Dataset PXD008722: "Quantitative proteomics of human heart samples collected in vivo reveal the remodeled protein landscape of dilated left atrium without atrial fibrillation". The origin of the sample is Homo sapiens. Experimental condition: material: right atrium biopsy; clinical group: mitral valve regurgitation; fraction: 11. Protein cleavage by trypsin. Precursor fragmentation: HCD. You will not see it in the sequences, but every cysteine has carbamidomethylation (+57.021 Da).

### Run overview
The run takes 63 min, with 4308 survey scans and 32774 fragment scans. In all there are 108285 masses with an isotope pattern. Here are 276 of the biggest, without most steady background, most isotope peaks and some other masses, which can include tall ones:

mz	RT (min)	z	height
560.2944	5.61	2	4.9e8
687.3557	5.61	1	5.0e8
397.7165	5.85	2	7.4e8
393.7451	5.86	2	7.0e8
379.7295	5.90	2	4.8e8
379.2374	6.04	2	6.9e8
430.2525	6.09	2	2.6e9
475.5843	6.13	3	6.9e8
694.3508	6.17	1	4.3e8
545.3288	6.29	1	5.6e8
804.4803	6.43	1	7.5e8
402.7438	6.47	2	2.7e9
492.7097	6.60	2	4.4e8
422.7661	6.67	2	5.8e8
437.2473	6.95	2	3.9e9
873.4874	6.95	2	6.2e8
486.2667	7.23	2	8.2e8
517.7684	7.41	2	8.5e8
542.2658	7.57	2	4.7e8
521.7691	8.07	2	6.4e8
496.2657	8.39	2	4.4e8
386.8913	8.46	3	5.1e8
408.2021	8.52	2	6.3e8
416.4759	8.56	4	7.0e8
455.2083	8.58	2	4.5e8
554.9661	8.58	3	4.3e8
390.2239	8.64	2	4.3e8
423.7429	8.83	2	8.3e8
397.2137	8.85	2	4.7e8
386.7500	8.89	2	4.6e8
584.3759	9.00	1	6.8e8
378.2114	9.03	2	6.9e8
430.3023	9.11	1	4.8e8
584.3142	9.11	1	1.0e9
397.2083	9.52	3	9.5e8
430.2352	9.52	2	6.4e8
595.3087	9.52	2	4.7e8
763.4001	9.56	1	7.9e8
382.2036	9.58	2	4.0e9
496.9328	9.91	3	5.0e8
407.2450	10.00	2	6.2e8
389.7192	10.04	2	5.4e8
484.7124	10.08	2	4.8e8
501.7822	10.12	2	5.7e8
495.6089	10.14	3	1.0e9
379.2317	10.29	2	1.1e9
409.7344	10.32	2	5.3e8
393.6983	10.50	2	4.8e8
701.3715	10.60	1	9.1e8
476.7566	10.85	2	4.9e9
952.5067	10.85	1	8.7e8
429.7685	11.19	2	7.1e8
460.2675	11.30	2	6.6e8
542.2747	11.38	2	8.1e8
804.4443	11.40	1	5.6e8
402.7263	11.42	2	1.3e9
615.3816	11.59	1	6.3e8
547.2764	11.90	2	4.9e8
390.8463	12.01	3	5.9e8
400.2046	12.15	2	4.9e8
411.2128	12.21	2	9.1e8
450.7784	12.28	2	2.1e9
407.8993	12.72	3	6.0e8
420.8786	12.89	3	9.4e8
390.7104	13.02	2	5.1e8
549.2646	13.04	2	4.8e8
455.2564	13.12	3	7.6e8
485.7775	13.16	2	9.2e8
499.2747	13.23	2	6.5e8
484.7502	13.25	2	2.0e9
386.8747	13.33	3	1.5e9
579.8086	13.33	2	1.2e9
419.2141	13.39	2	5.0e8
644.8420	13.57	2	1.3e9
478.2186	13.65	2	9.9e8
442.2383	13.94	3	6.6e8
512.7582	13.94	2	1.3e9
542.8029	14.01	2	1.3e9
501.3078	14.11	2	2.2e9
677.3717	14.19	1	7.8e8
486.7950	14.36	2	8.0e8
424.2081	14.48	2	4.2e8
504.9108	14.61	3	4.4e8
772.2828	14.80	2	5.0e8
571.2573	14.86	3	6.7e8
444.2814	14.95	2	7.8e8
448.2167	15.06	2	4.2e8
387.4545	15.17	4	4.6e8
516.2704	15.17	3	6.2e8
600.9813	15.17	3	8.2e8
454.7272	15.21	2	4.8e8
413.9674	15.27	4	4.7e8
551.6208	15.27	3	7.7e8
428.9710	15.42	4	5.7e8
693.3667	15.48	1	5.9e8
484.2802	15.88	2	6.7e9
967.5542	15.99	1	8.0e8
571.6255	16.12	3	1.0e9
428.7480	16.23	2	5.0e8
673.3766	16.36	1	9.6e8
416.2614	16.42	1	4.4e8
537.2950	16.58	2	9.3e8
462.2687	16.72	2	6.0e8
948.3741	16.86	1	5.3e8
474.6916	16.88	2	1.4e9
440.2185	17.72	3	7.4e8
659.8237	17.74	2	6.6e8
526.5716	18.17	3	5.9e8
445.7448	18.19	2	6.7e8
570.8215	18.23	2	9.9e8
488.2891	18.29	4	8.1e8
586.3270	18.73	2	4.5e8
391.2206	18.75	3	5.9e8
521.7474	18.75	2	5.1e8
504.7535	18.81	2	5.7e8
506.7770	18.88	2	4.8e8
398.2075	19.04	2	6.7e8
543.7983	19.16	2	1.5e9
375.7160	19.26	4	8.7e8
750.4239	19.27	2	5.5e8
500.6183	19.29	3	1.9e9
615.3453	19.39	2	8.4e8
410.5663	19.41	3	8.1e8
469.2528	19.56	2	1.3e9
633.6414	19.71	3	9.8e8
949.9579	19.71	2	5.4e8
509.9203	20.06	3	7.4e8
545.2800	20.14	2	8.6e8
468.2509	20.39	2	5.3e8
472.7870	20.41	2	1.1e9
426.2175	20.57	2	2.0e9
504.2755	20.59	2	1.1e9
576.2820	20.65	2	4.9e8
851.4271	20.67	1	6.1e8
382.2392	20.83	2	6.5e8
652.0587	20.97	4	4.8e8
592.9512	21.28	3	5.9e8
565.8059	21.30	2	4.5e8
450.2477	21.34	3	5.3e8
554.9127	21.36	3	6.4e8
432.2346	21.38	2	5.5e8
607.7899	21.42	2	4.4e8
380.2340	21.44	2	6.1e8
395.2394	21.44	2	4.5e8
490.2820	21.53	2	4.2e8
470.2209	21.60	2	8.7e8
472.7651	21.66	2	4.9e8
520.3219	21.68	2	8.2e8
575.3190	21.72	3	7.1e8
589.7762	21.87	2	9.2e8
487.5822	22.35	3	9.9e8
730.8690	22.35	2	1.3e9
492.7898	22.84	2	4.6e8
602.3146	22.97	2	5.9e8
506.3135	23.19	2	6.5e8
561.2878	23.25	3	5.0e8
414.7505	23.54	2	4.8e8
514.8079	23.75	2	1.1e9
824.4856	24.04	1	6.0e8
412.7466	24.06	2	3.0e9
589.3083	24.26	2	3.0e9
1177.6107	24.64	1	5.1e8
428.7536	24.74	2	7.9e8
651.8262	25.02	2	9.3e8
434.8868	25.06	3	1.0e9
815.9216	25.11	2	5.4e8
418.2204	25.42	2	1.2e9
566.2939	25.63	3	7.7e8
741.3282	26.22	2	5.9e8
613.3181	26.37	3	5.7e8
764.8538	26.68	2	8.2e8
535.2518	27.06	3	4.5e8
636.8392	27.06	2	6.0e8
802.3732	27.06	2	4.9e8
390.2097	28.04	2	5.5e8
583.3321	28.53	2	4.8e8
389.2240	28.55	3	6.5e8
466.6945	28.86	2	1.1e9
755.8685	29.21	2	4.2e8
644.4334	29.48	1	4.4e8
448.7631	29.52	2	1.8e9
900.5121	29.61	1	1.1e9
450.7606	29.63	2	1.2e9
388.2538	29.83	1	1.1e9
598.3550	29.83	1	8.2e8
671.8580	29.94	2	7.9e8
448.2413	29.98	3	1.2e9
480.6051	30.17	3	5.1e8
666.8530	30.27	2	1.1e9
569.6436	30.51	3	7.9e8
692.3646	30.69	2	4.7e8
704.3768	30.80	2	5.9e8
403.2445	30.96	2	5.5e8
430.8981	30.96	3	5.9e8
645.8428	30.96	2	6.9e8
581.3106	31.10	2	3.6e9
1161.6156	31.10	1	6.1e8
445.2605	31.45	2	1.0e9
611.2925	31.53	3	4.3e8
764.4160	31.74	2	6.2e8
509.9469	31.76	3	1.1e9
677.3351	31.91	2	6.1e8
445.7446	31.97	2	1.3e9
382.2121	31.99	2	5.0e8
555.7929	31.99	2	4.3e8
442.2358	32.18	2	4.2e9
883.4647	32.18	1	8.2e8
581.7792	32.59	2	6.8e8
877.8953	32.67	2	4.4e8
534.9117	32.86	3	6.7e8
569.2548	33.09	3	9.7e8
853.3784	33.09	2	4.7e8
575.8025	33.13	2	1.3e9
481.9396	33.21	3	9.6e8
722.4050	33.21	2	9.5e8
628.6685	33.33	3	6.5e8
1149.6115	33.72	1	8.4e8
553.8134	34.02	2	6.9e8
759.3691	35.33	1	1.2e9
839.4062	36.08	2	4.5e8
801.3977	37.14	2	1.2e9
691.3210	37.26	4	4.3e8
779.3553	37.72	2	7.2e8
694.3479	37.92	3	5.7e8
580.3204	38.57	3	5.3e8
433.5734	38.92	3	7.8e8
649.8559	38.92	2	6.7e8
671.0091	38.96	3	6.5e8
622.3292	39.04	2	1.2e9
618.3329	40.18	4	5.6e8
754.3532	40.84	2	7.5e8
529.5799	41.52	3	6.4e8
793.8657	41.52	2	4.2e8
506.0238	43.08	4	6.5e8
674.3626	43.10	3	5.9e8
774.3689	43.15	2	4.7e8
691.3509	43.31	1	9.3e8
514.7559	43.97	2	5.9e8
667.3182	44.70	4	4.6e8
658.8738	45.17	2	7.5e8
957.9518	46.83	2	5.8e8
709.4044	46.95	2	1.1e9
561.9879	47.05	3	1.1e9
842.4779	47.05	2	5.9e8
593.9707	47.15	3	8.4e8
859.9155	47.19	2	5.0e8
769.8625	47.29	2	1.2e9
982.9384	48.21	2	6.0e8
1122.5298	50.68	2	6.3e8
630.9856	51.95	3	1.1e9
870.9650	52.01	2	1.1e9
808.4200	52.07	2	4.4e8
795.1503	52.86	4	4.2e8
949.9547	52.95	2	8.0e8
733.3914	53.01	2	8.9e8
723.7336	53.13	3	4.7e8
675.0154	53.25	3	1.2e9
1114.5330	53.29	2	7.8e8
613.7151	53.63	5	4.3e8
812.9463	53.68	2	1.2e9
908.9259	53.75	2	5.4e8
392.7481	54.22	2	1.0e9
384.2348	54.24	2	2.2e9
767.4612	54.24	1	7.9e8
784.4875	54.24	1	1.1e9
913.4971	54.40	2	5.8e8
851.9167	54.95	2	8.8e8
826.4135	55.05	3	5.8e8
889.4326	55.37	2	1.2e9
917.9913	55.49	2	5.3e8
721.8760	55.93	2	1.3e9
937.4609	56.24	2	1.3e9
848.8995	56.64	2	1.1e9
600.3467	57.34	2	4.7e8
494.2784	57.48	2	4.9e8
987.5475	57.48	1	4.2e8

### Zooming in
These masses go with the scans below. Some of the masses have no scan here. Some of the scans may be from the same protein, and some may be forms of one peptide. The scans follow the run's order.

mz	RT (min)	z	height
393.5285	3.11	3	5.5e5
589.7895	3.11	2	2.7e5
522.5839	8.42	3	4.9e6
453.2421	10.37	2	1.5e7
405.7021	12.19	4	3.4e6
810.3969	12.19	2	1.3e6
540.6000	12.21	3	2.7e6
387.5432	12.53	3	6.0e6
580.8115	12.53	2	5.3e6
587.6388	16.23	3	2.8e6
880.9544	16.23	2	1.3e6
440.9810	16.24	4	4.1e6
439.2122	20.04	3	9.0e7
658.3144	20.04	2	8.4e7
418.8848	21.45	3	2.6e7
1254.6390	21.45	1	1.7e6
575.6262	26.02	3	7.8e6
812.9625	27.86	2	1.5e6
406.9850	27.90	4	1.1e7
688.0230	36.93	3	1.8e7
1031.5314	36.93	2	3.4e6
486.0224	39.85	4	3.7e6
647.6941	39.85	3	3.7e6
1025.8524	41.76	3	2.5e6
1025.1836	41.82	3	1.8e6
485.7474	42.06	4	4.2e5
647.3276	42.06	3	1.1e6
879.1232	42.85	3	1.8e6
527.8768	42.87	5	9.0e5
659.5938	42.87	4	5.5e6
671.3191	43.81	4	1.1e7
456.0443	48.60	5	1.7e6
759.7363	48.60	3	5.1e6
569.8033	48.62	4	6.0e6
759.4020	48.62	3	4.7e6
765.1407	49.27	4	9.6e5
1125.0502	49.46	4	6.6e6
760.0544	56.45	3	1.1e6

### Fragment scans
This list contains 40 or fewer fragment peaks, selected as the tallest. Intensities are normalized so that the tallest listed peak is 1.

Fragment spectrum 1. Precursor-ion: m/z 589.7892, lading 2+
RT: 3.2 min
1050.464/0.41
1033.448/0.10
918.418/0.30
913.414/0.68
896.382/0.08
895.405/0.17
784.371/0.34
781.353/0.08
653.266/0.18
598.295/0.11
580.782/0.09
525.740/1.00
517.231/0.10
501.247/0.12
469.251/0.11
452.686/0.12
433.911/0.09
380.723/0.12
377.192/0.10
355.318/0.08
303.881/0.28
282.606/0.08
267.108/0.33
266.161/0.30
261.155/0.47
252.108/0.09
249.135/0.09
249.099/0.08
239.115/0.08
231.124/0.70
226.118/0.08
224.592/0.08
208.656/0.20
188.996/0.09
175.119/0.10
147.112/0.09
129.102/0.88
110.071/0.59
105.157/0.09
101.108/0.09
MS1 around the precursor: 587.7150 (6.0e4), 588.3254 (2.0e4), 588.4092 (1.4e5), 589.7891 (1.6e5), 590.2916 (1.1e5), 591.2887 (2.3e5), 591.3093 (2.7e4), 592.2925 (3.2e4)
Best match: KHEWEAHNK (0.99)
Protein: Spectrin beta chain, non-erythrocytic 1 (SPTBN1, Q01082)
Assigned peaks: 101.11 (a1+) | 110.07 (H immonium) | 129.10 (y1-H2O+) | 147.11 (y1+) | 239.12 (int HE-CO) | 249.10 (int HE-H2O) | 249.14 (b2-NH3+) | 252.11 (int HN) | 261.16 (y2+) | 266.16 (b2+) | 267.11 (int HE) | 377.19 (b3-H2O+) | 469.25 (y4+) | 517.23 (y8-NH3++) | 525.74 (y8++) | 580.78 (parent-H2O++) | 598.30 (y5+) | 784.37 (y6+) | 895.41 (y7-H2O+) | 896.38 (y7-NH3+) | 913.41 (y7+) | 918.42 (b7+) | 1033.45 (y8-NH3+) | 1050.46 (y8+)

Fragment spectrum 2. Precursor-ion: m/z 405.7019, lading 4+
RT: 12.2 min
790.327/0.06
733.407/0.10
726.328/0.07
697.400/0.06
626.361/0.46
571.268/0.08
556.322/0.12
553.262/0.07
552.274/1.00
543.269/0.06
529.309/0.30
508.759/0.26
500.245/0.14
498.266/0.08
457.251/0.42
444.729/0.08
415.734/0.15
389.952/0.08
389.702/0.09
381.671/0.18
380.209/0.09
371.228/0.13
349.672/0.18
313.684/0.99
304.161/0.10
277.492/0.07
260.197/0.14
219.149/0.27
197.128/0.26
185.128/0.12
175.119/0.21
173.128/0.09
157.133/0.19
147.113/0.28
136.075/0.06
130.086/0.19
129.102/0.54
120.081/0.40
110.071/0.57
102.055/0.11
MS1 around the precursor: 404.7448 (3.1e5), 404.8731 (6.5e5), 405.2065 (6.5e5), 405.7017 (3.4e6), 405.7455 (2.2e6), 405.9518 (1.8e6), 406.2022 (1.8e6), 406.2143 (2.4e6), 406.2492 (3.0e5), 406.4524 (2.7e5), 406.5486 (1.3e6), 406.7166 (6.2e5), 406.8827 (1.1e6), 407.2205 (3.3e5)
Best match: [Gln->pyro-Glu]-QLM[Oxidation]HSGHPSEKEIK (0.90)
Protein: Spectrin beta chain, non-erythrocytic 1 (SPTBN1, Q01082)
Assigned peaks: 102.06 (E immonium) | 110.07 (H immonium) | 129.10 (y1-H2O+) | 130.09 (y1-NH3+) | 147.11 (y1+) | 197.13 (a2+) | 260.20 (y2+) | 277.49 (y7+++) | 349.67 (y12++++) | 371.23 (y3-H2O+) | 389.70 (parent-CH4SO++++) | 389.95 (parent-CH4SO++++ isotope) | 415.73 (y7++) | 571.27 (int PSEKE) | 726.33 (b7-CH4SO+) | 733.41 (y6+) | 790.33 (b7+)

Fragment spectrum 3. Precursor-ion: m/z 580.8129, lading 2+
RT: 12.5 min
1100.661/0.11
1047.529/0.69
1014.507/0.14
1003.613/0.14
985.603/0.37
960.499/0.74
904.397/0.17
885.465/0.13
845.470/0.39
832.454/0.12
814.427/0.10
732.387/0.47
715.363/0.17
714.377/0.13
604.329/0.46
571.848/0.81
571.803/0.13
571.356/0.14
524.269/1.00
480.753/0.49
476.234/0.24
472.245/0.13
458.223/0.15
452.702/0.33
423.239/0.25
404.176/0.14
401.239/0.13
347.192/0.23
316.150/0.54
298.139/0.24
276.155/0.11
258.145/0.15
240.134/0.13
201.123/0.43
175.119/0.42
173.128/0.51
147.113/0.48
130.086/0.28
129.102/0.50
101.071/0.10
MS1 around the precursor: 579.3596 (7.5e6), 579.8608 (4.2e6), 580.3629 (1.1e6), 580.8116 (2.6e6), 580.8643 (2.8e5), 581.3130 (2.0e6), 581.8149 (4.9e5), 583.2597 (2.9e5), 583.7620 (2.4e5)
Best match: LSDLQKEAEK (0.99)
Protein: Spectrin beta chain, non-erythrocytic 1 (SPTBN1, Q01082)
Assigned peaks: 101.07 (Q immonium) | 129.10 (y1-H2O+) | 130.09 (y1-NH3+) | 147.11 (y1+) | 173.13 (a2+) | 201.12 (b2+) | 258.15 (y2-H2O+) | 276.16 (y2+) | 298.14 (b3-H2O+) | 316.15 (b3+) | 347.19 (y3+) | 423.24 (y7++) | 458.22 (y4-H2O+) | 476.23 (y4+) | 480.75 (y8++) | 524.27 (y9++) | 571.80 (parent-H2O++) | 604.33 (y5+) | 714.38 (y6-H2O+) | 715.36 (y6-NH3+) | 732.39 (y6+) | 814.43 (b7+) | 845.47 (y7+) | 885.47 (b8+) | 960.50 (y8+) | 1014.51 (b9+) | 1047.53 (y9+)

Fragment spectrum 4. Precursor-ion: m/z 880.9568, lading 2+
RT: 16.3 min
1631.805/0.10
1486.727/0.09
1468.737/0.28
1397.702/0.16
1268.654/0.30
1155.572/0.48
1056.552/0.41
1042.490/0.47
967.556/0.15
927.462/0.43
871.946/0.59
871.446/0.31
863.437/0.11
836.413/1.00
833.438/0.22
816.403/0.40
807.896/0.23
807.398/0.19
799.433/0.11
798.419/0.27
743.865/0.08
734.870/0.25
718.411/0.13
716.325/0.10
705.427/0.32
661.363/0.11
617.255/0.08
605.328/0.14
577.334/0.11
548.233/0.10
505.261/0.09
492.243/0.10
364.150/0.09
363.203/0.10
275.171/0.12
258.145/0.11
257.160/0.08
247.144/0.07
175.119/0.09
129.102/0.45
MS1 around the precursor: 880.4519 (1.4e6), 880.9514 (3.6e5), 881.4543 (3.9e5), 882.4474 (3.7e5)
Best match: KYAELLDEHRTEQK as its M+1 isotope (0.99)
Protein: Beta-taxilin (TXLNB, Q8N3L3)
Assigned peaks: 129.10 (y1-H2O+) | 257.16 (y2-H2O+) | 258.15 (y2-NH3+) | 275.17 (y2+) | 363.20 (b3+) | 364.15 (int YAE) | 492.24 (b4+) | 505.26 (y4+) | 577.33 (a5+) | 605.33 (b5+) | 661.36 (y5+) | 718.41 (b6+) | 734.87 (y12++) | 798.42 (y6+) | 807.40 (b13++) | 807.90 (y13-NH3++) | 816.40 (y13++) | 833.44 (b7+) | 871.45 (parent-H2O++) | 871.95 (parent-H2O++ isotope) | 927.46 (y7+) | 1042.49 (y8+) | 1155.57 (y9+) | 1268.65 (y10+) | 1397.70 (y11+) | 1468.74 (y12+) | 1631.81 (y13+)

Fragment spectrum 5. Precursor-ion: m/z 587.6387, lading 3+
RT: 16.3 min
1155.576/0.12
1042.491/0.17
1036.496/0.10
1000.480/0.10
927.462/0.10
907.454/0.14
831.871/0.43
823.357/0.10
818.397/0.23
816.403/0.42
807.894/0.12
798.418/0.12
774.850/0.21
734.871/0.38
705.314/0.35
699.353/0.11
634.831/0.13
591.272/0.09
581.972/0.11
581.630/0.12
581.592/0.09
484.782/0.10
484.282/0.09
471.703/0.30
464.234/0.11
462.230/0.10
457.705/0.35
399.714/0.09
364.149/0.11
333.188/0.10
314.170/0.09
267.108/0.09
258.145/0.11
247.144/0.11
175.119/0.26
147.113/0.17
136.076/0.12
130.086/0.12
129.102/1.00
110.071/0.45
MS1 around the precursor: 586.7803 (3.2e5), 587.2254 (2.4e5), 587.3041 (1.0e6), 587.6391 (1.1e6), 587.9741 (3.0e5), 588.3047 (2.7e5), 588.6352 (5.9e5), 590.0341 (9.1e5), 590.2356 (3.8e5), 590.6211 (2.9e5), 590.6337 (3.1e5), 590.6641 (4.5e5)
Best match: KYAELLDEHRTEQK as its M+1 isotope (0.99)
Protein: Beta-taxilin (TXLNB, Q8N3L3)
Assigned peaks: 110.07 (H immonium) | 129.10 (y1-H2O+) | 130.09 (y1-NH3+) | 136.08 (Y immonium) | 147.11 (y1+) | 258.15 (y2-NH3+) | 314.17 (int AEL) | 364.15 (int YAE) | 399.71 (y6++) | 464.23 (y7++) | 581.63 (parent-NH3+++) | 634.83 (y10++) | 699.35 (y11++) | 734.87 (y12++) | 798.42 (y6+) | 807.89 (y13-NH3++) | 816.40 (y13++) | 927.46 (y7+) | 1042.49 (y8+) | 1155.58 (y9+)

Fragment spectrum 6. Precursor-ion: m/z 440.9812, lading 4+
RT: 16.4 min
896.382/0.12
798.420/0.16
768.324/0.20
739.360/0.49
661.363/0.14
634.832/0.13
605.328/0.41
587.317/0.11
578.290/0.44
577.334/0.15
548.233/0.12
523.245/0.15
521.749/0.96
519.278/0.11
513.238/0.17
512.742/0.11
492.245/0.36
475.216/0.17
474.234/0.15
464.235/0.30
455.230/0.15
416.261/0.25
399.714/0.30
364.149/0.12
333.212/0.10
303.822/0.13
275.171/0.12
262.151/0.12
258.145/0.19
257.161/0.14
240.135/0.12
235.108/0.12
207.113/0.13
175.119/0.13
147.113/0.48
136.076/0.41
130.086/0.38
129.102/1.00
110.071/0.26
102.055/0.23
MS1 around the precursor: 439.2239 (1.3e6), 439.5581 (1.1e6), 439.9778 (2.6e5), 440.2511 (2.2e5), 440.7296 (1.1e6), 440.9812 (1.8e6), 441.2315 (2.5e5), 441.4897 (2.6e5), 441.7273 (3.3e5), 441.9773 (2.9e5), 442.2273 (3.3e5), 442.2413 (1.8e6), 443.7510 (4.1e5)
Best match: KYAELLDEHRTEQK as its M+1 isotope (0.99)
Protein: Beta-taxilin (TXLNB, Q8N3L3)
Assigned peaks: 102.06 (E immonium) | 110.07 (H immonium) | 129.10 (y1-H2O+) | 130.09 (y1-NH3+) | 136.08 (Y immonium) | 147.11 (y1+) | 207.11 (int YA-CO) | 235.11 (int YA) | 257.16 (y2-H2O+) | 258.15 (y2-NH3+) | 275.17 (y2+) | 364.15 (int YAE) | 399.71 (y6++) | 455.23 (y7-H2O++) | 464.24 (y7++) | 474.23 (b4-H2O+) | 475.22 (b4-NH3+) | 492.25 (b4+) | 512.74 (y8-H2O++) | 513.24 (y8-NH3++) | 521.75 (y8++) | 577.33 (a5+) | 578.29 (y9++) | 587.32 (b5-H2O+) | 605.33 (b5+) | 634.83 (y10++) | 661.36 (y5+) | 798.42 (y6+)

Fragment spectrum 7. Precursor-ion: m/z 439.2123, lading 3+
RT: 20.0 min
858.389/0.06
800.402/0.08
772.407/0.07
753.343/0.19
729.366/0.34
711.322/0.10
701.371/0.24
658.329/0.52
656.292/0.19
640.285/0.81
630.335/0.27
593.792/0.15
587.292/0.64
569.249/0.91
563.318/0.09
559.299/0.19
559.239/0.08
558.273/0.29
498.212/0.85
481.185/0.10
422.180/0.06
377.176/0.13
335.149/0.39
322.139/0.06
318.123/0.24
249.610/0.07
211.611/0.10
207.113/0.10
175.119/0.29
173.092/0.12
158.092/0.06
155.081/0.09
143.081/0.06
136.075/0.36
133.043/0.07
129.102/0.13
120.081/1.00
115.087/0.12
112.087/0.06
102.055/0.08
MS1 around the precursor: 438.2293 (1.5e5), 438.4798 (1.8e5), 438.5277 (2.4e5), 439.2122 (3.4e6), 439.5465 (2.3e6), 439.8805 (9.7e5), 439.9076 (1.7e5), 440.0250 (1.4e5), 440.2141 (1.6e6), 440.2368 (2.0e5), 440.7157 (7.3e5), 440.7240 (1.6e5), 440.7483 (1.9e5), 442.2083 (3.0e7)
Best match: EATRFAAAYCR (0.99)
Protein: Pyruvate dehydrogenase E1 component subunit alpha, somatic form, mitochondrial (PDHA1, P08559)
Assigned peaks: 102.06 (a1+) | 112.09 (R-NH3 immonium) | 115.09 (int AA-CO) | 120.08 (F immonium) | 133.04 (C(cam) immonium) | 136.08 (Y immonium) | 143.08 (int AA) | 158.09 (y1-NH3+) | 173.09 (a2+) | 175.12 (y1+) | 249.61 (y3++) | 318.12 (y2-NH3+) | 335.15 (y2+) | 481.19 (y3-NH3+) | 498.21 (y3+) | 558.27 (y9++) | 569.25 (y4+) | 587.29 (b5-H2O+) | 593.79 (y10++) | 640.29 (y5+) | 658.33 (b6-H2O+) | 711.32 (y6+) | 729.37 (b7-H2O+) | 800.40 (b8-H2O+) | 858.39 (y7+)

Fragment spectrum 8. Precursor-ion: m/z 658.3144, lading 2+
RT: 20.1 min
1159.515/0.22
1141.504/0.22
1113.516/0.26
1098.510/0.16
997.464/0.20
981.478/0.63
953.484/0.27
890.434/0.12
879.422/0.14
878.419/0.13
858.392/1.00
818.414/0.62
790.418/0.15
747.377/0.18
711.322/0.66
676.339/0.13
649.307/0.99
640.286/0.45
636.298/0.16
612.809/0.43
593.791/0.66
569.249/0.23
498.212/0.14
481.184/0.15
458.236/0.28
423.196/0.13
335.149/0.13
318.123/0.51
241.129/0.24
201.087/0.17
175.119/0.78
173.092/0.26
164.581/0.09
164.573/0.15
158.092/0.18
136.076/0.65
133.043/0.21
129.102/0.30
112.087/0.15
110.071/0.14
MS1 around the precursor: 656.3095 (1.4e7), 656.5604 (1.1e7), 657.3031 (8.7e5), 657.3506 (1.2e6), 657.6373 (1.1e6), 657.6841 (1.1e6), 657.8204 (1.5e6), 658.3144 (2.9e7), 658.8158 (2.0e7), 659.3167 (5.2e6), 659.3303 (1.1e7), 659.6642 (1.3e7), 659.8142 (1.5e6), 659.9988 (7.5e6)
Same neutral mass as scan 7, at another charge and at about the same time. Recurring here: that scan's y1+, y2+, y3+, y4+, y5+, y6+, y7+ and y10++.
Best match: EATRFAAAYCR (0.99)
Protein: Pyruvate dehydrogenase E1 component subunit alpha, somatic form, mitochondrial (PDHA1, P08559)
Assigned peaks: 112.09 (R-NH3 immonium) | 133.04 (C(cam) immonium) | 136.08 (Y immonium) | 158.09 (y1-NH3+) | 173.09 (a2+) | 175.12 (y1+) | 201.09 (b2+) | 318.12 (y2-NH3+) | 335.15 (y2+) | 458.24 (b4+) | 481.18 (y3-NH3+) | 498.21 (y3+) | 569.25 (y4+) | 593.79 (y10++) | 640.29 (y5+) | 649.31 (parent-H2O++) | 676.34 (b6+) | 711.32 (y6+) | 747.38 (b7+) | 790.42 (a8+) | 818.41 (b8+) | 858.39 (y7+) | 953.48 (a9+) | 981.48 (b9+) | 997.46 (y8-NH3+) | 1098.51 (y9-NH3+) | 1113.52 (a10+) | 1141.50 (b10+)

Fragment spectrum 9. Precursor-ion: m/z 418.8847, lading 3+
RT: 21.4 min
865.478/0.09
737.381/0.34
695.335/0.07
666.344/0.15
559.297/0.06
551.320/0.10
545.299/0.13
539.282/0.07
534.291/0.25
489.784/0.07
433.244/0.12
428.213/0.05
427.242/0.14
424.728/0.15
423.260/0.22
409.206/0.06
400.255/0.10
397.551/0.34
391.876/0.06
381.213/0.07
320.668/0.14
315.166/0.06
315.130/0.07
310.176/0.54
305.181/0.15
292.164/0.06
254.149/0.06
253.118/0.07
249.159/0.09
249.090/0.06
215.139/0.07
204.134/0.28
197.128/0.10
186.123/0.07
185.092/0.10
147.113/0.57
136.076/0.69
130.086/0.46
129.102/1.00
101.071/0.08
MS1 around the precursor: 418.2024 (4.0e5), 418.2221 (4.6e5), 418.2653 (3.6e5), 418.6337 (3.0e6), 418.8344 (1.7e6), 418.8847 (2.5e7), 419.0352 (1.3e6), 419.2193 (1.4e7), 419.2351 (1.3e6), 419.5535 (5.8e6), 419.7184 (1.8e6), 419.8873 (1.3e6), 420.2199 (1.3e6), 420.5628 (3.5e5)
Best match: M[Oxidation]ELKADQLYK (0.99)
Protein: Pyruvate dehydrogenase E1 component subunit alpha, somatic form, mitochondrial (PDHA1, P08559) (or a close relative)
Assigned peaks: 101.07 (Q immonium) | 129.10 (y1-H2O+) | 130.09 (y1-NH3+) | 136.08 (Y immonium) | 147.11 (y1+) | 249.09 (a2+) | 292.16 (y2-H2O+) | 310.18 (y2+) | 315.13 (int ADQ) | 315.17 (int KAD) | 397.55 (parent-CH4SO+++) | 423.26 (y3+) | 424.73 (y7-NH3++) | 428.21 (int ADQL) | 433.24 (y7++) | 489.78 (y8++) | 534.29 (y4-NH3+) | 545.30 (y9-H2O++) | 551.32 (y4+) | 666.34 (y5+) | 737.38 (y6+) | 865.48 (y7+)

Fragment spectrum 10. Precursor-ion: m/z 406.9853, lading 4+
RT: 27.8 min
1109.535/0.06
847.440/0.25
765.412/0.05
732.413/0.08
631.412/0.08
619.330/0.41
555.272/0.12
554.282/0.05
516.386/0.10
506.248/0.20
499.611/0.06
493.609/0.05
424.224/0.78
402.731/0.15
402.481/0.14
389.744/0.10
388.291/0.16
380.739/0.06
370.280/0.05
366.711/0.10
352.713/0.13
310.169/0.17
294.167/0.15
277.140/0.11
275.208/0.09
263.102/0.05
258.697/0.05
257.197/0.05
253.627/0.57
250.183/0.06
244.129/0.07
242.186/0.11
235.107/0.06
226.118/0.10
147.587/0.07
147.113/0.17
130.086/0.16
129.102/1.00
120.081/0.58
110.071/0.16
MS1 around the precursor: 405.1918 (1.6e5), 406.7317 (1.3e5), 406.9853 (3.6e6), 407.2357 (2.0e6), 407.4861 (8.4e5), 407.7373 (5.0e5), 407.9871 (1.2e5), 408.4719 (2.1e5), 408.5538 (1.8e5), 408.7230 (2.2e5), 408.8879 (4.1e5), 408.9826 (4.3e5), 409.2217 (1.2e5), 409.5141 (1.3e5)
Best match: HRPDLIDFDKLKK (0.99)
Protein: Spectrin beta chain, non-erythrocytic 1 (SPTBN1, Q01082)
Assigned peaks: 110.07 (H immonium) | 120.08 (F immonium) | 129.10 (y1-H2O+) | 130.09 (y1-NH3+) | 147.11 (y1+) | 147.59 (b2++) | 235.11 (int DF-CO) | 242.19 (int KL) | 244.13 (int DK) | 250.18 (y4-NH3++) | 253.63 (b4++) | 257.20 (y2-H2O+) | 258.70 (y4++) | 263.10 (int DF) | 275.21 (y2+) | 277.14 (b2-NH3+) | 294.17 (b2+) | 310.17 (b5++) | 366.71 (b6++) | 370.28 (y3-H2O+) | 380.74 (y6-H2O++) | 388.29 (y3+) | 389.74 (y6++) | 402.48 (parent-H2O++++) | 402.73 (parent-NH3++++) | 424.22 (b7++) | 493.61 (b12+++) | 506.25 (b4+) | 516.39 (y4+) | 554.28 (int PDLID) | 555.27 (b9++) | 619.33 (b5+) | 631.41 (y5+) | 732.41 (b6+) | 847.44 (b7+) | 1109.54 (b9+)

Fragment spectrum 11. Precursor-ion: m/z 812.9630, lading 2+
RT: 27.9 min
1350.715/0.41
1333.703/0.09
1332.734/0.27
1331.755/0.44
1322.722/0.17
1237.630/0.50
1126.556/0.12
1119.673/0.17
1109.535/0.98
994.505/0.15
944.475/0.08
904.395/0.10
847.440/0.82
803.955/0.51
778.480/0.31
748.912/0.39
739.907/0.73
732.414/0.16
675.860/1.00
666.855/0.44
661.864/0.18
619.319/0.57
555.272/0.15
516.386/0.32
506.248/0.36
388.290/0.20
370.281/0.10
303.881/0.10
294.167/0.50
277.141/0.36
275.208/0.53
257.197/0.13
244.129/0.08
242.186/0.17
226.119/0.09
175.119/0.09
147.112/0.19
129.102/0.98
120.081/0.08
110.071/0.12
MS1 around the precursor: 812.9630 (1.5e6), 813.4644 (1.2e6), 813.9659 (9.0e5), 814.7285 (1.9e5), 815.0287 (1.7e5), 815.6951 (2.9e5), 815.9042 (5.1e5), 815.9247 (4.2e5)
Same neutral mass as scan 10, in a different charge state and at about the same time. Recurring here: that scan's b6+, b7+, b9+, b9++, y1+, y2+, y3+ and y4+.
Best match: HRPDLIDFDKLKK (0.99)
Protein: Spectrin beta chain, non-erythrocytic 1 (SPTBN1, Q01082)
Assigned peaks: 110.07 (H immonium) | 120.08 (F immonium) | 129.10 (y1-H2O+) | 147.11 (y1+) | 242.19 (int KL) | 244.13 (int DK) | 257.20 (y2-H2O+) | 275.21 (y2+) | 277.14 (b2-NH3+) | 294.17 (b2+) | 370.28 (y3-H2O+) | 388.29 (y3+) | 506.25 (b4+) | 516.39 (y4+) | 555.27 (b9++) | 666.86 (b11-H2O++) | 675.86 (b11++) | 732.41 (b6+) | 739.91 (b12++) | 778.48 (y6+) | 803.96 (parent-H2O++) | 847.44 (b7+) | 994.51 (b8+) | 1109.54 (b9+) | 1119.67 (y9+) | 1237.63 (b10+) | 1322.72 (a11+) | 1331.76 (y11+) | 1350.72 (b11+)

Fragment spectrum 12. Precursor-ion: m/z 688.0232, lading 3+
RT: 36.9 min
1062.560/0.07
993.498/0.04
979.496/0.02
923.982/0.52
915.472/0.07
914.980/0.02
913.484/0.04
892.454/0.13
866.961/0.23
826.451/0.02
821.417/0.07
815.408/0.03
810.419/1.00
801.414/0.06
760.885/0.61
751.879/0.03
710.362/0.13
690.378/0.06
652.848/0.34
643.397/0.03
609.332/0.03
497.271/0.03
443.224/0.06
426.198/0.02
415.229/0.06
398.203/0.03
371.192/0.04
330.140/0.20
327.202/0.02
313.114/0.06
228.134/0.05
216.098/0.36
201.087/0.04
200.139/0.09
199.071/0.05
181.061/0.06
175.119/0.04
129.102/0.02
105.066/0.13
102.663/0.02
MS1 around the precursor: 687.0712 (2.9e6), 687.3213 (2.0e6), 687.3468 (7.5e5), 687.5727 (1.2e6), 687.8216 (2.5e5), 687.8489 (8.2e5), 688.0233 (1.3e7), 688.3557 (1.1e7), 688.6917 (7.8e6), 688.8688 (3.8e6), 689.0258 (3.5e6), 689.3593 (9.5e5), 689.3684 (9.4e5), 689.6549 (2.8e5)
Best match: SQNIVTDSSSLSAEAIRQR (0.99)
Protein: Spectrin beta chain, non-erythrocytic 1 (SPTBN1, Q01082)
Assigned peaks: 175.12 (y1+) | 199.07 (b2-NH3+) | 200.14 (int NI-CO) | 216.10 (b2+) | 228.13 (int NI) | 313.11 (b3-NH3+) | 327.20 (int NIV) | 330.14 (b3+) | 415.23 (a4+) | 426.20 (b4-NH3+) | 443.22 (b4+) | 609.33 (y11++) | 643.40 (y5+) | 652.85 (y12++) | 710.36 (y13++) | 751.88 (y14-H2O++) | 760.89 (y14++) | 801.41 (y15-H2O++) | 810.42 (y15++) | 826.45 (y7-NH3+) | 866.96 (y16++) | 913.48 (y8-NH3+) | 914.98 (y17-H2O++) | 915.47 (y17-NH3++) | 923.98 (y17++) | 979.50 (y18-NH3++)
Probably mixed in: AEIGIAMGSGTAVAK/2 at m/z 688.37, with 201.09 (b2+) | 371.19 (b4+) | 690.38 (y8+) | 821.42 (y9+) | 892.45 (y10+) | 1062.56 (y12+)

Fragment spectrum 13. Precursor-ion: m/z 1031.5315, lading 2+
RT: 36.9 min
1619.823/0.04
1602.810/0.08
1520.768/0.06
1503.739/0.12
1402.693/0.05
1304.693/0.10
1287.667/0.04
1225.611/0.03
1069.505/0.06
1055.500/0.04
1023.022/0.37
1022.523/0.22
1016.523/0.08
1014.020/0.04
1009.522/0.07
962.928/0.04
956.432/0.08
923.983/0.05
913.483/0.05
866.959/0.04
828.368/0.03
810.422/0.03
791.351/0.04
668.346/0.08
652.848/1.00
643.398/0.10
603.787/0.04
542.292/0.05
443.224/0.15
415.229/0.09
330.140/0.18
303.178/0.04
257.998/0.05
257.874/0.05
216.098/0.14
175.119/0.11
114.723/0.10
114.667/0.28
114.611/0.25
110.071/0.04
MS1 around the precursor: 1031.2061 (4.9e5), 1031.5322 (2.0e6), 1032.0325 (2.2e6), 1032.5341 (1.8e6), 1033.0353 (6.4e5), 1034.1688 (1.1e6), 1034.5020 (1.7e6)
The same neutral mass as scan 12, at another charge and at about the same time. The peaks in common include that scan's b3+, b4+, y1+, y5+, y12++, y15++, y16++ and y17++.
Best match: SQNIVTDSSSLSAEAIRQR (0.90)
Protein: Spectrin beta chain, non-erythrocytic 1 (SPTBN1, Q01082)
Assigned peaks: 175.12 (y1+) | 216.10 (b2+) | 303.18 (y2+) | 330.14 (b3+) | 415.23 (a4+) | 443.22 (b4+) | 542.29 (b5+) | 643.40 (y5+) | 652.85 (y12++) | 810.42 (y15++) | 828.37 (b8-NH3+) | 866.96 (y16++) | 913.48 (y8-NH3+) | 923.98 (y17++) | 1022.52 (parent-H2O++) | 1023.02 (parent-NH3++) | 1287.67 (y12-NH3+) | 1304.69 (y12+) | 1402.69 (y13-NH3+) | 1503.74 (y14-NH3+) | 1520.77 (y14+) | 1602.81 (y15-NH3+) | 1619.82 (y15+)

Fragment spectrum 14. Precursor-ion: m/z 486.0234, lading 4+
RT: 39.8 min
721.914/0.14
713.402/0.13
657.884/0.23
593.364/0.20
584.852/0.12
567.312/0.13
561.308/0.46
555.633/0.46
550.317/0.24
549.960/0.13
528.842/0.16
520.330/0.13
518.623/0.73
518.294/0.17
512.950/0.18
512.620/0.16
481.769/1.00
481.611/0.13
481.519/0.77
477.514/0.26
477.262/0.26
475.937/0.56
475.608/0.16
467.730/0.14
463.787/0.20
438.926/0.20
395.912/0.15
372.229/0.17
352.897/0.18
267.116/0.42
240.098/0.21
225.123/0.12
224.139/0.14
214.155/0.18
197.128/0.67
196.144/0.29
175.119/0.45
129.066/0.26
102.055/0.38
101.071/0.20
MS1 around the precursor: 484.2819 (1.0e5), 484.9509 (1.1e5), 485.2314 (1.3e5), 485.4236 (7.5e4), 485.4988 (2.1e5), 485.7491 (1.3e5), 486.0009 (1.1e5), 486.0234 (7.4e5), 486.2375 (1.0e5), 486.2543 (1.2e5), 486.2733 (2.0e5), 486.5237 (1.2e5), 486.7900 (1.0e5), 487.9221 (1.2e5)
Best match: QLEQQEEILRVPFRR (0.90)
Protein: Endoplasmic reticulum lectin 1 (ERLEC1, Q96DZ1)
Assigned peaks: 101.07 (a1+) | 102.06 (E immonium) | 175.12 (y1+) | 197.13 (int VP) | 214.16 (a2+) | 224.14 (b2-H2O+) | 225.12 (b2-NH3+) | 352.90 (y8+++) | 395.91 (y9+++) | 438.93 (y10+++) | 463.79 (y7-NH3++) | 481.52 (parent-H2O++++) | 481.61 (y11+++) | 481.77 (parent-NH3++++) | 520.33 (y8-NH3++) | 528.84 (y8++) | 567.31 (y13+++) | 584.85 (y9-NH3++) | 593.36 (y9++) | 657.88 (y10++) | 713.40 (y11-NH3++) | 721.91 (y11++)

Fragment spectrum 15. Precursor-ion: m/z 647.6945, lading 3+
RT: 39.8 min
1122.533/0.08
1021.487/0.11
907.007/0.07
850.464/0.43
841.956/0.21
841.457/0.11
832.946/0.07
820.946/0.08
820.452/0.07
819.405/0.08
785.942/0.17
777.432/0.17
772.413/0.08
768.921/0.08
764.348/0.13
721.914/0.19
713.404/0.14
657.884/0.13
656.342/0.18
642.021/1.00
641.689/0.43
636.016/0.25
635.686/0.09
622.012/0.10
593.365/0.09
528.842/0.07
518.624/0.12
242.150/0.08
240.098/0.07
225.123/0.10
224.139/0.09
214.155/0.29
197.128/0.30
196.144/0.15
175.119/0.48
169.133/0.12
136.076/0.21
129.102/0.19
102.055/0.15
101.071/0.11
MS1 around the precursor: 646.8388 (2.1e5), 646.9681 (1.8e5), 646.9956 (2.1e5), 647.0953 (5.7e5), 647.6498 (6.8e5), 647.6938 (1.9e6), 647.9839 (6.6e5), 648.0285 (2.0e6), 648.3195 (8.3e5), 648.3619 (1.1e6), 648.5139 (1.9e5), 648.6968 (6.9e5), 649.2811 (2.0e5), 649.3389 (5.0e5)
Same neutral mass as scan 14, in a different charge state and at about the same time. The peaks in common include scan 14's y1+, y8++, y9++, y10++ and y11++.
Best match: QLEQQEEILRVPFRR (0.99)
Protein: Endoplasmic reticulum lectin 1 (ERLEC1, Q96DZ1)
Assigned peaks: 101.07 (a1+) | 102.06 (E immonium) | 169.13 (int VP-CO) | 175.12 (y1+) | 197.13 (int VP) | 214.16 (a2+) | 224.14 (b2-H2O+) | 225.12 (b2-NH3+) | 242.15 (b2+) | 528.84 (y8++) | 593.37 (y9++) | 641.69 (parent-H2O+++) | 642.02 (parent-NH3+++) | 657.88 (y10++) | 713.40 (y11-NH3++) | 721.91 (y11++) | 777.43 (y12-NH3++) | 785.94 (y12++) | 841.46 (y13-H2O++) | 841.96 (y13-NH3++) | 850.46 (y13++) | 907.01 (y14++)

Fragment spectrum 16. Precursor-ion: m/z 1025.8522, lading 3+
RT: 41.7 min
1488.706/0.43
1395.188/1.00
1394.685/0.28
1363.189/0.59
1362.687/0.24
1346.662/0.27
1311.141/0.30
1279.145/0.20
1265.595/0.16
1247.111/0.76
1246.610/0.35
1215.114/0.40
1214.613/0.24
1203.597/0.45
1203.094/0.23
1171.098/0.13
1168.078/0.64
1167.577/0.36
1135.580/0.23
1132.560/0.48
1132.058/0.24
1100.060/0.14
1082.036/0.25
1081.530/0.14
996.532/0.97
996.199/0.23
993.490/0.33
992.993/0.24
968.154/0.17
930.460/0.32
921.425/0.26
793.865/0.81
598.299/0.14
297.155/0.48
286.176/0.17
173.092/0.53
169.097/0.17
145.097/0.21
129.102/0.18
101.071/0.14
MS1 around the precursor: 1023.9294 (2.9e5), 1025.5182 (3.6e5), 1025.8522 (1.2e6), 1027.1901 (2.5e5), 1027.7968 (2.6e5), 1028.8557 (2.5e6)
Best match: TALPAQSAATLPARTQETPSAQM[Oxidation]EGFLNR as its M+2 isotope (0.80); or TALPAQ[Deamidated]SAATLPARTQETPSAQM[Oxidation]EGFLNR as its M+1 isotope (0.05)
Protein: Spectrin beta chain, non-erythrocytic 1 (SPTBN1, Q01082)
Assigned peaks under the best match: 101.07 (Q immonium) | 145.10 (a2+) | 173.09 (b2+) | 286.18 (b3+) | 1100.06 (y20-CH4SO++) | 1132.06 (y20++) | 1132.56 (y20++ isotope) | 1135.58 (y21-CH4SO++) | 1167.58 (y21++) | 1168.08 (y21++ isotope) | 1171.10 (y22-CH4SO++) | 1203.09 (y22++) | 1203.60 (y22++ isotope) | 1214.61 (y23-CH4SO++) | 1215.11 (y23-CH4SO++ isotope) | 1246.61 (y23++) | 1247.11 (y23++ isotope) | 1265.60 (y11+) | 1362.69 (y26-CH4SO++) | 1363.19 (y26-CH4SO++ isotope) | 1394.69 (y26++) | 1395.19 (y26++ isotope)

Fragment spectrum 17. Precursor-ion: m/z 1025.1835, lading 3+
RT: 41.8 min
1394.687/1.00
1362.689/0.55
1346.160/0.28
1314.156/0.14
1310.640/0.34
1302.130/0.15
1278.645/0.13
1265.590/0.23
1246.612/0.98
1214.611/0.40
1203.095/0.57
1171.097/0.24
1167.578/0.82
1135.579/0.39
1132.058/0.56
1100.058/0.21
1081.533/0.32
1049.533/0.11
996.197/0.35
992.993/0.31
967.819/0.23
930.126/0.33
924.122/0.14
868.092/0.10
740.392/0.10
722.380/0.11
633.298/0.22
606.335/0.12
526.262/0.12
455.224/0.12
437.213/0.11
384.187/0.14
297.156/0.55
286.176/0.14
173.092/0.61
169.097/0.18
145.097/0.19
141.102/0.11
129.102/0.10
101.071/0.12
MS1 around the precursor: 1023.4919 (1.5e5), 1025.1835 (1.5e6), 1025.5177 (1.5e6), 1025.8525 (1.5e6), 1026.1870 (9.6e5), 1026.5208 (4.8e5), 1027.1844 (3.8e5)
Best match: TALPAQSAATLPARTQETPSAQM[Oxidation]EGFLNR (0.90)
Protein: Spectrin beta chain, non-erythrocytic 1 (SPTBN1, Q01082)
Assigned peaks: 101.07 (Q immonium) | 141.10 (int PA-CO) | 145.10 (a2+) | 169.10 (int PA) | 173.09 (b2+) | 286.18 (b3+) | 297.16 (int PAQ) | 384.19 (int PAQS) | 455.22 (int PAQSA) | 526.26 (int PAQSAA) | 606.34 (y5+) | 633.30 (y11++) | 722.38 (b8-H2O+) | 740.39 (b8+) | 930.13 (y26+++) | 967.82 (y27+++) | 1049.53 (y19-CH4SO++) | 1081.53 (y19++) | 1100.06 (y20-CH4SO++) | 1132.06 (y20++) | 1135.58 (y21-CH4SO++) | 1167.58 (y21++) | 1171.10 (y22-CH4SO++) | 1203.10 (y22++) | 1214.61 (y23-CH4SO++) | 1246.61 (y23++) | 1265.59 (y11+) | 1278.65 (y24-CH4SO++) | 1302.13 (y24-NH3++) | 1310.64 (y24++) | 1314.16 (y25-CH4SO++) | 1346.16 (y25++) | 1362.69 (y26-CH4SO++) | 1394.69 (y26++)

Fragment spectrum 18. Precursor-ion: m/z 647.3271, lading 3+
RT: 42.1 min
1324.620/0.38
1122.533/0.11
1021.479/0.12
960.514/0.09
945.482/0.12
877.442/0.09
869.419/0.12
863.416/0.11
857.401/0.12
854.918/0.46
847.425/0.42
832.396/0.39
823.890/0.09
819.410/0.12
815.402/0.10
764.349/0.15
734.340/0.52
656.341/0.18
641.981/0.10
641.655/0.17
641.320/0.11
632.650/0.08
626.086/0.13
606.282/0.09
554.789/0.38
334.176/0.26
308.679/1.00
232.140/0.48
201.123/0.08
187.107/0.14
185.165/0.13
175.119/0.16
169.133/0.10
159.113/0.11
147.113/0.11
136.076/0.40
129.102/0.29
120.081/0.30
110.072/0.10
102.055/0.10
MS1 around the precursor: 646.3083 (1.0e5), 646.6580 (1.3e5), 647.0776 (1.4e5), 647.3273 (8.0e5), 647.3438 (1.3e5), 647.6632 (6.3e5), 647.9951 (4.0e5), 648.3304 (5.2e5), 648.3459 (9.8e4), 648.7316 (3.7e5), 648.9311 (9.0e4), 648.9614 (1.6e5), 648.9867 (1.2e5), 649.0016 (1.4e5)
Best match: VSCRITDLYTDLRDGR (0.90)
Protein: Spectrin beta chain, non-erythrocytic 1 (SPTBN1, Q01082)
Assigned peaks: 136.08 (Y immonium) | 159.11 (a2+) | 175.12 (y1+) | 187.11 (b2+) | 232.14 (y2+) | 308.68 (y5++) | 554.79 (y9++) | 641.32 (parent-H2O+++) | 641.66 (parent-NH3+++) | 815.40 (y7-NH3+) | 832.40 (b7+) | 854.92 (b14++) | 877.44 (y14++) | 945.48 (b8+) | 1324.62 (b11+)

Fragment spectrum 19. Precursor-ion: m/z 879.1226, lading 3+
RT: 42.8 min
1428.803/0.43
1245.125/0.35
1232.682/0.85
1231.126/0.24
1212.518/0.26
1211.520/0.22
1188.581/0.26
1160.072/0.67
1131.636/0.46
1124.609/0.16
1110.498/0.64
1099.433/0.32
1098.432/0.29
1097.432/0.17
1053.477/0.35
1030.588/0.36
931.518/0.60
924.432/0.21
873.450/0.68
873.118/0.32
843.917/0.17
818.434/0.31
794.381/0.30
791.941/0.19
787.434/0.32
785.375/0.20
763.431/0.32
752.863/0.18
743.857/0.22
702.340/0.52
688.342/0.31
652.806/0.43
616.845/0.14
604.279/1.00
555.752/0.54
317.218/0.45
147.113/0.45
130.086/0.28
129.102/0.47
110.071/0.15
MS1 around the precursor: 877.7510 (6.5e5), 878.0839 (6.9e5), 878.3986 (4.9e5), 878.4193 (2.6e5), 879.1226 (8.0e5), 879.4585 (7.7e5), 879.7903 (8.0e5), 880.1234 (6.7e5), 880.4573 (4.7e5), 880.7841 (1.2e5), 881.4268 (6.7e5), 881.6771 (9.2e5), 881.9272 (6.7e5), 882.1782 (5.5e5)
Best match: CDLHRLEEGPPVTTVLTREDGLK (0.99)
Protein: Pyruvate dehydrogenase E1 component subunit alpha, somatic form, mitochondrial (PDHA1, P08559)
Assigned peaks: 110.07 (H immonium) | 129.10 (y1-H2O+) | 130.09 (y1-NH3+) | 147.11 (y1+) | 317.22 (y3+) | 555.75 (b9++) | 604.28 (b10++) | 616.85 (y11++) | 652.81 (b11++) | 702.34 (b12++) | 743.86 (b13-H2O++) | 752.86 (b13++) | 763.43 (y14++) | 787.43 (y21+++) | 791.94 (y15++) | 794.38 (b14-H2O++) | 818.43 (y7+) | 843.92 (b15-H2O++) | 873.12 (parent-H2O+++) | 873.45 (parent-NH3+++) | 924.43 (b7+) | 931.52 (y8+) | 1030.59 (y9+) | 1053.48 (b8+) | 1110.50 (b9+) | 1131.64 (y10+) | 1160.07 (b20++) | 1188.58 (b21++) | 1232.68 (y11+) | 1245.13 (b22++) | 1428.80 (y13+)

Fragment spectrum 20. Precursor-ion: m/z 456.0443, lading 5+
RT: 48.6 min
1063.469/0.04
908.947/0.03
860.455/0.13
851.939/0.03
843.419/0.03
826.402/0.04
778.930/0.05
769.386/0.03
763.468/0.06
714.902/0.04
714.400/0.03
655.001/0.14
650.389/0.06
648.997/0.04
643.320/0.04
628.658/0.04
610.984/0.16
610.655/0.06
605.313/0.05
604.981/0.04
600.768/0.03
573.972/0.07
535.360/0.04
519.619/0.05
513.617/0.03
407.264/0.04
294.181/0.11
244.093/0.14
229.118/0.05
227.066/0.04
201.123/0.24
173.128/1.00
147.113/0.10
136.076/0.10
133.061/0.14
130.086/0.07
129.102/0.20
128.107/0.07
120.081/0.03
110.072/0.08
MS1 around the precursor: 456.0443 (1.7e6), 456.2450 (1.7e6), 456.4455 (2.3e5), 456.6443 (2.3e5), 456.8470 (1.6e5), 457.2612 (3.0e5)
Best match: SIIDQYELREEHLDKIFK (0.99)
Protein: Beta-taxilin (TXLNB, Q8N3L3)
Assigned peaks: 110.07 (H immonium) | 120.08 (F immonium) | 129.10 (y1-H2O+) | 130.09 (y1-NH3+) | 136.08 (Y immonium) | 147.11 (y1+) | 173.13 (a2+) | 201.12 (b2+) | 229.12 (int ID) | 244.09 (int DQ) | 294.18 (y2+) | 407.26 (y3+) | 519.62 (y12+++) | 535.36 (y4+) | 573.97 (y13+++) | 650.39 (y5+) | 655.00 (y15+++) | 714.40 (y11++) | 714.90 (y11++ isotope) | 763.47 (y6+) | 778.93 (y12++) | 851.94 (y13-NH3++) | 860.46 (y13++)

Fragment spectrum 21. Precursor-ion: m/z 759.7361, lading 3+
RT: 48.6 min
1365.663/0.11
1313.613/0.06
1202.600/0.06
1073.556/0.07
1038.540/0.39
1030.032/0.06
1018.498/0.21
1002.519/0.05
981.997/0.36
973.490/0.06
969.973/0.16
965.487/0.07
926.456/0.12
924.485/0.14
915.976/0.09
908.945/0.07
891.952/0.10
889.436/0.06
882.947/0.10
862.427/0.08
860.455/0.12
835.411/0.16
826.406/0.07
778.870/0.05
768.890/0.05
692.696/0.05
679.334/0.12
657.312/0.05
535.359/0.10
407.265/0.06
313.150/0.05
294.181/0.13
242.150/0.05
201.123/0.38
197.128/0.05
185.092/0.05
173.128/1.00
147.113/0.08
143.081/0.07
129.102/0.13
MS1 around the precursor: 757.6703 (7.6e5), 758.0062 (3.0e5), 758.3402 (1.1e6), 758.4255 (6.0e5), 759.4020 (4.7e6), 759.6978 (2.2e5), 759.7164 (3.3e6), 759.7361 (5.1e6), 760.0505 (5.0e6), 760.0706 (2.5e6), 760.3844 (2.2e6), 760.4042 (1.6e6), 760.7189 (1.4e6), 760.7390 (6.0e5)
Best match: SIIDQYELREEHLDKIFK as its M+1 isotope (0.90)
Protein: Beta-taxilin (TXLNB, Q8N3L3)
Assigned peaks: 129.10 (y1-H2O+) | 147.11 (y1+) | 173.13 (a2+) | 201.12 (b2+) | 294.18 (y2+) | 407.27 (y3+) | 535.36 (y4+) | 692.70 (y16+++) | 860.46 (y13++) | 915.98 (y14-NH3++) | 924.49 (y14++) | 926.46 (b15-H2O++) | 973.49 (y15-NH3++) | 982.00 (y15++) | 1030.03 (y16-NH3++) | 1038.54 (y16++)

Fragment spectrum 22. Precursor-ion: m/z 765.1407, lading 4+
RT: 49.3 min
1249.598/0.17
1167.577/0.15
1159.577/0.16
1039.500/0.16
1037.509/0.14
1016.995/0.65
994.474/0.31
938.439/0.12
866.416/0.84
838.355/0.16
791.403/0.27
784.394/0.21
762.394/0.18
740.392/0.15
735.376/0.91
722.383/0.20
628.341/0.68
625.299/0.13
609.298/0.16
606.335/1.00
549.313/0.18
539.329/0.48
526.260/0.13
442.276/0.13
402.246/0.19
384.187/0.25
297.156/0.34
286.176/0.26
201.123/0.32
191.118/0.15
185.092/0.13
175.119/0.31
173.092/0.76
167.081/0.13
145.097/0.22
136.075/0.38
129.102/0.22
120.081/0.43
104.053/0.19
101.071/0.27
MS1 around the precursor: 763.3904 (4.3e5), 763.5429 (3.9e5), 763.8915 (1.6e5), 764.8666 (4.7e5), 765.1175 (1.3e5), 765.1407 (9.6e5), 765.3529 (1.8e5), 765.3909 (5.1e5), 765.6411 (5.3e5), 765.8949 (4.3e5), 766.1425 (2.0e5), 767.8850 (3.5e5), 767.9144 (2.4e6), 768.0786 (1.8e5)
Compared with scan 17, this peptide measures about 15.99 Da lighter. Shared peaks include that scan's b2+, b3+, b8+ and y5+. Shifted by that mass, divided by the ion's charge: that scan's y11+ to 1249.60, y11++ to 625.30, y21++ to 1159.58.
Best match: TALPAQSAATLPARTQETPSAQMEGFLNR (0.90)
Protein: Spectrin beta chain, non-erythrocytic 1 (SPTBN1, Q01082)
Assigned peaks: 101.07 (Q immonium) | 104.05 (M immonium) | 120.08 (F immonium) | 145.10 (a2+) | 167.08 (int PS-H2O) | 173.09 (b2+) | 175.12 (y1+) | 185.09 (int PS) | 286.18 (b3+) | 297.16 (int PAQ) | 384.19 (int PAQS) | 402.25 (y3+) | 526.26 (int PAQSAA) | 549.31 (y4+) | 606.34 (y5+) | 625.30 (y11++) | 722.38 (b8-H2O+) | 735.38 (y6+) | 740.39 (b8+) | 866.42 (y7+) | 994.47 (y8+) | 1017.00 (y18++) | 1159.58 (y21++) | 1249.60 (y11+)

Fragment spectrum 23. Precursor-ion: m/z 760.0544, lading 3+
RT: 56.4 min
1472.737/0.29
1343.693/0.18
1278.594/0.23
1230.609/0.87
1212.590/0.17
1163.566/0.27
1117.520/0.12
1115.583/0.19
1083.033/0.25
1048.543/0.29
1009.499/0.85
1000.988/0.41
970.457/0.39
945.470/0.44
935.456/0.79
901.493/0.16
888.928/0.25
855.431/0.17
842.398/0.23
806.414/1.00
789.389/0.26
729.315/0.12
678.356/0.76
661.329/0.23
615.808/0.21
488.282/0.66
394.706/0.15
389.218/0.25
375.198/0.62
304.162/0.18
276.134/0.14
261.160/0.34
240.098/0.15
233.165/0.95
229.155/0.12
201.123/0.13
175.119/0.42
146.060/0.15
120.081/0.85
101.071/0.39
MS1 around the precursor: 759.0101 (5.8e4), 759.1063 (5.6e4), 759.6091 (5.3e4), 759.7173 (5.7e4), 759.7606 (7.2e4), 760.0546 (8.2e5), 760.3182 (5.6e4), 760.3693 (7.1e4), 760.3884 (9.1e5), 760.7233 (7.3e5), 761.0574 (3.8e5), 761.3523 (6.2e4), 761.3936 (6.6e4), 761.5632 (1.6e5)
Best match: LFQLNREVDDLEQW[Trp->Kynurenin]IAER (0.90)
Protein: Spectrin beta chain, non-erythrocytic 1 (SPTBN1, Q01082)
Assigned peaks: 101.07 (Q immonium) | 120.08 (F immonium) | 175.12 (y1+) | 233.17 (a2+) | 261.16 (b2+) | 276.13 (int FQ) | 304.16 (y2+) | 375.20 (y3+) | 389.22 (b3+) | 394.71 (y6-H2O++) | 488.28 (y4+) | 615.81 (b10++) | 661.33 (y5-NH3+) | 678.36 (y5+) | 789.39 (y6-NH3+) | 806.41 (y6+) | 888.93 (y14++) | 901.49 (b7+) | 935.46 (y7+) | 945.47 (y15++) | 1000.99 (y16-NH3++) | 1009.50 (y16++) | 1048.54 (y8+) | 1083.03 (y17++) | 1115.58 (b9+) | 1163.57 (y9+) | 1212.59 (b10-H2O+) | 1230.61 (b10+) | 1278.59 (y10+) | 1343.69 (b11+) | 1472.74 (b12+)

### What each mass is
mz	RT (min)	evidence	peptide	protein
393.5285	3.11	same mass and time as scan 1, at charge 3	KHEWEAHNK	SPTBN1
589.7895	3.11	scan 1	KHEWEAHNK	SPTBN1
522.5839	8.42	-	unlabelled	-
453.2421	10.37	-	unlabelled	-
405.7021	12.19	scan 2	[Gln->pyro-Glu]-QLM[Oxidation]HSGHPSEKEIK	SPTBN1
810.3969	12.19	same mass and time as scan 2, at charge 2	[Gln->pyro-Glu]-QLM[Oxidation]HSGHPSEKEIK	SPTBN1
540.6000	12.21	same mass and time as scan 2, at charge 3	[Gln->pyro-Glu]-QLM[Oxidation]HSGHPSEKEIK	SPTBN1
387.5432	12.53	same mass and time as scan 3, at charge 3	LSDLQKEAEK	SPTBN1
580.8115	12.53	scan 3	LSDLQKEAEK	SPTBN1
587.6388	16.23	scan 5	KYAELLDEHRTEQK as its M+1 isotope	TXLNB
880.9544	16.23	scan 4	KYAELLDEHRTEQK as its M+1 isotope	TXLNB
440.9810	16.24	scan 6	KYAELLDEHRTEQK as its M+1 isotope	TXLNB
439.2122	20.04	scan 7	EATRFAAAYCR	PDHA1
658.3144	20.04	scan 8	EATRFAAAYCR	PDHA1
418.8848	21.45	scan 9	M[Oxidation]ELKADQLYK	PDHA1 (or a close relative)
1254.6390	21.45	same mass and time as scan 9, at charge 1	M[Oxidation]ELKADQLYK	PDHA1 (or a close relative)
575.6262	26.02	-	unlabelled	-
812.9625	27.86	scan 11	HRPDLIDFDKLKK	SPTBN1
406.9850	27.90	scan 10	HRPDLIDFDKLKK	SPTBN1
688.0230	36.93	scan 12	SQNIVTDSSSLSAEAIRQR	SPTBN1
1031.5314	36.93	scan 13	SQNIVTDSSSLSAEAIRQR	SPTBN1
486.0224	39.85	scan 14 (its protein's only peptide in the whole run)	QLEQQEEILRVPFRR	ERLEC1 (rests on one peptide)
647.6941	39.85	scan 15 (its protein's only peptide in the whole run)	QLEQQEEILRVPFRR	ERLEC1 (rests on one peptide)
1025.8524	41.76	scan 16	TALPAQSAATLPARTQETPSAQM[Oxidation]EGFLNR as its M+2 isotope (uncertain)	SPTBN1
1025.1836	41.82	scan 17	TALPAQSAATLPARTQETPSAQM[Oxidation]EGFLNR	SPTBN1
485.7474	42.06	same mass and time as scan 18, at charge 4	VSCRITDLYTDLRDGR	SPTBN1
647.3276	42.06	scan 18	VSCRITDLYTDLRDGR	SPTBN1
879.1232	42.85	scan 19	CDLHRLEEGPPVTTVLTREDGLK	PDHA1
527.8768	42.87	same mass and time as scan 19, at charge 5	CDLHRLEEGPPVTTVLTREDGLK	PDHA1
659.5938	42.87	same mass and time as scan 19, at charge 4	CDLHRLEEGPPVTTVLTREDGLK	PDHA1
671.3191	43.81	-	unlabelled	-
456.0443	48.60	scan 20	SIIDQYELREEHLDKIFK	TXLNB
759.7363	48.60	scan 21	SIIDQYELREEHLDKIFK as its M+1 isotope	TXLNB
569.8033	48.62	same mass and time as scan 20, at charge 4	SIIDQYELREEHLDKIFK	TXLNB
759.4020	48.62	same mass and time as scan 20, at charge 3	SIIDQYELREEHLDKIFK	TXLNB
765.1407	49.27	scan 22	TALPAQSAATLPARTQETPSAQMEGFLNR	SPTBN1
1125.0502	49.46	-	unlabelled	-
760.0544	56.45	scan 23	LFQLNREVDDLEQW[Trp->Kynurenin]IAER	SPTBN1

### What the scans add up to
- Scans 1, 2, 3, 10, 11, 12, 13, 16, 17, 18, 22 and 23: 8 peptides of Spectrin beta chain, non-erythrocytic 1 (SPTBN1, Q01082). These scans cover residues 71-86, 215-227, 914-927, 1012-1021, 1548-1566, 1700-1717 and 2178-2215 of its 2364 residues.
- Scans 4, 5, 6, 20 and 21: 2 peptides of Beta-taxilin (TXLNB, Q8N3L3). These scans cover residues 168-181 and 284-301 of its 684 residues.
- Scans 7, 8, 9 and 19: 3 peptides of Pyruvate dehydrogenase E1 component subunit alpha, somatic form, mitochondrial (PDHA1, P08559). These scans cover residues 41-63, 74-83 and 264-274 of its 390 residues. 1 of the peptides could also come from a close relative.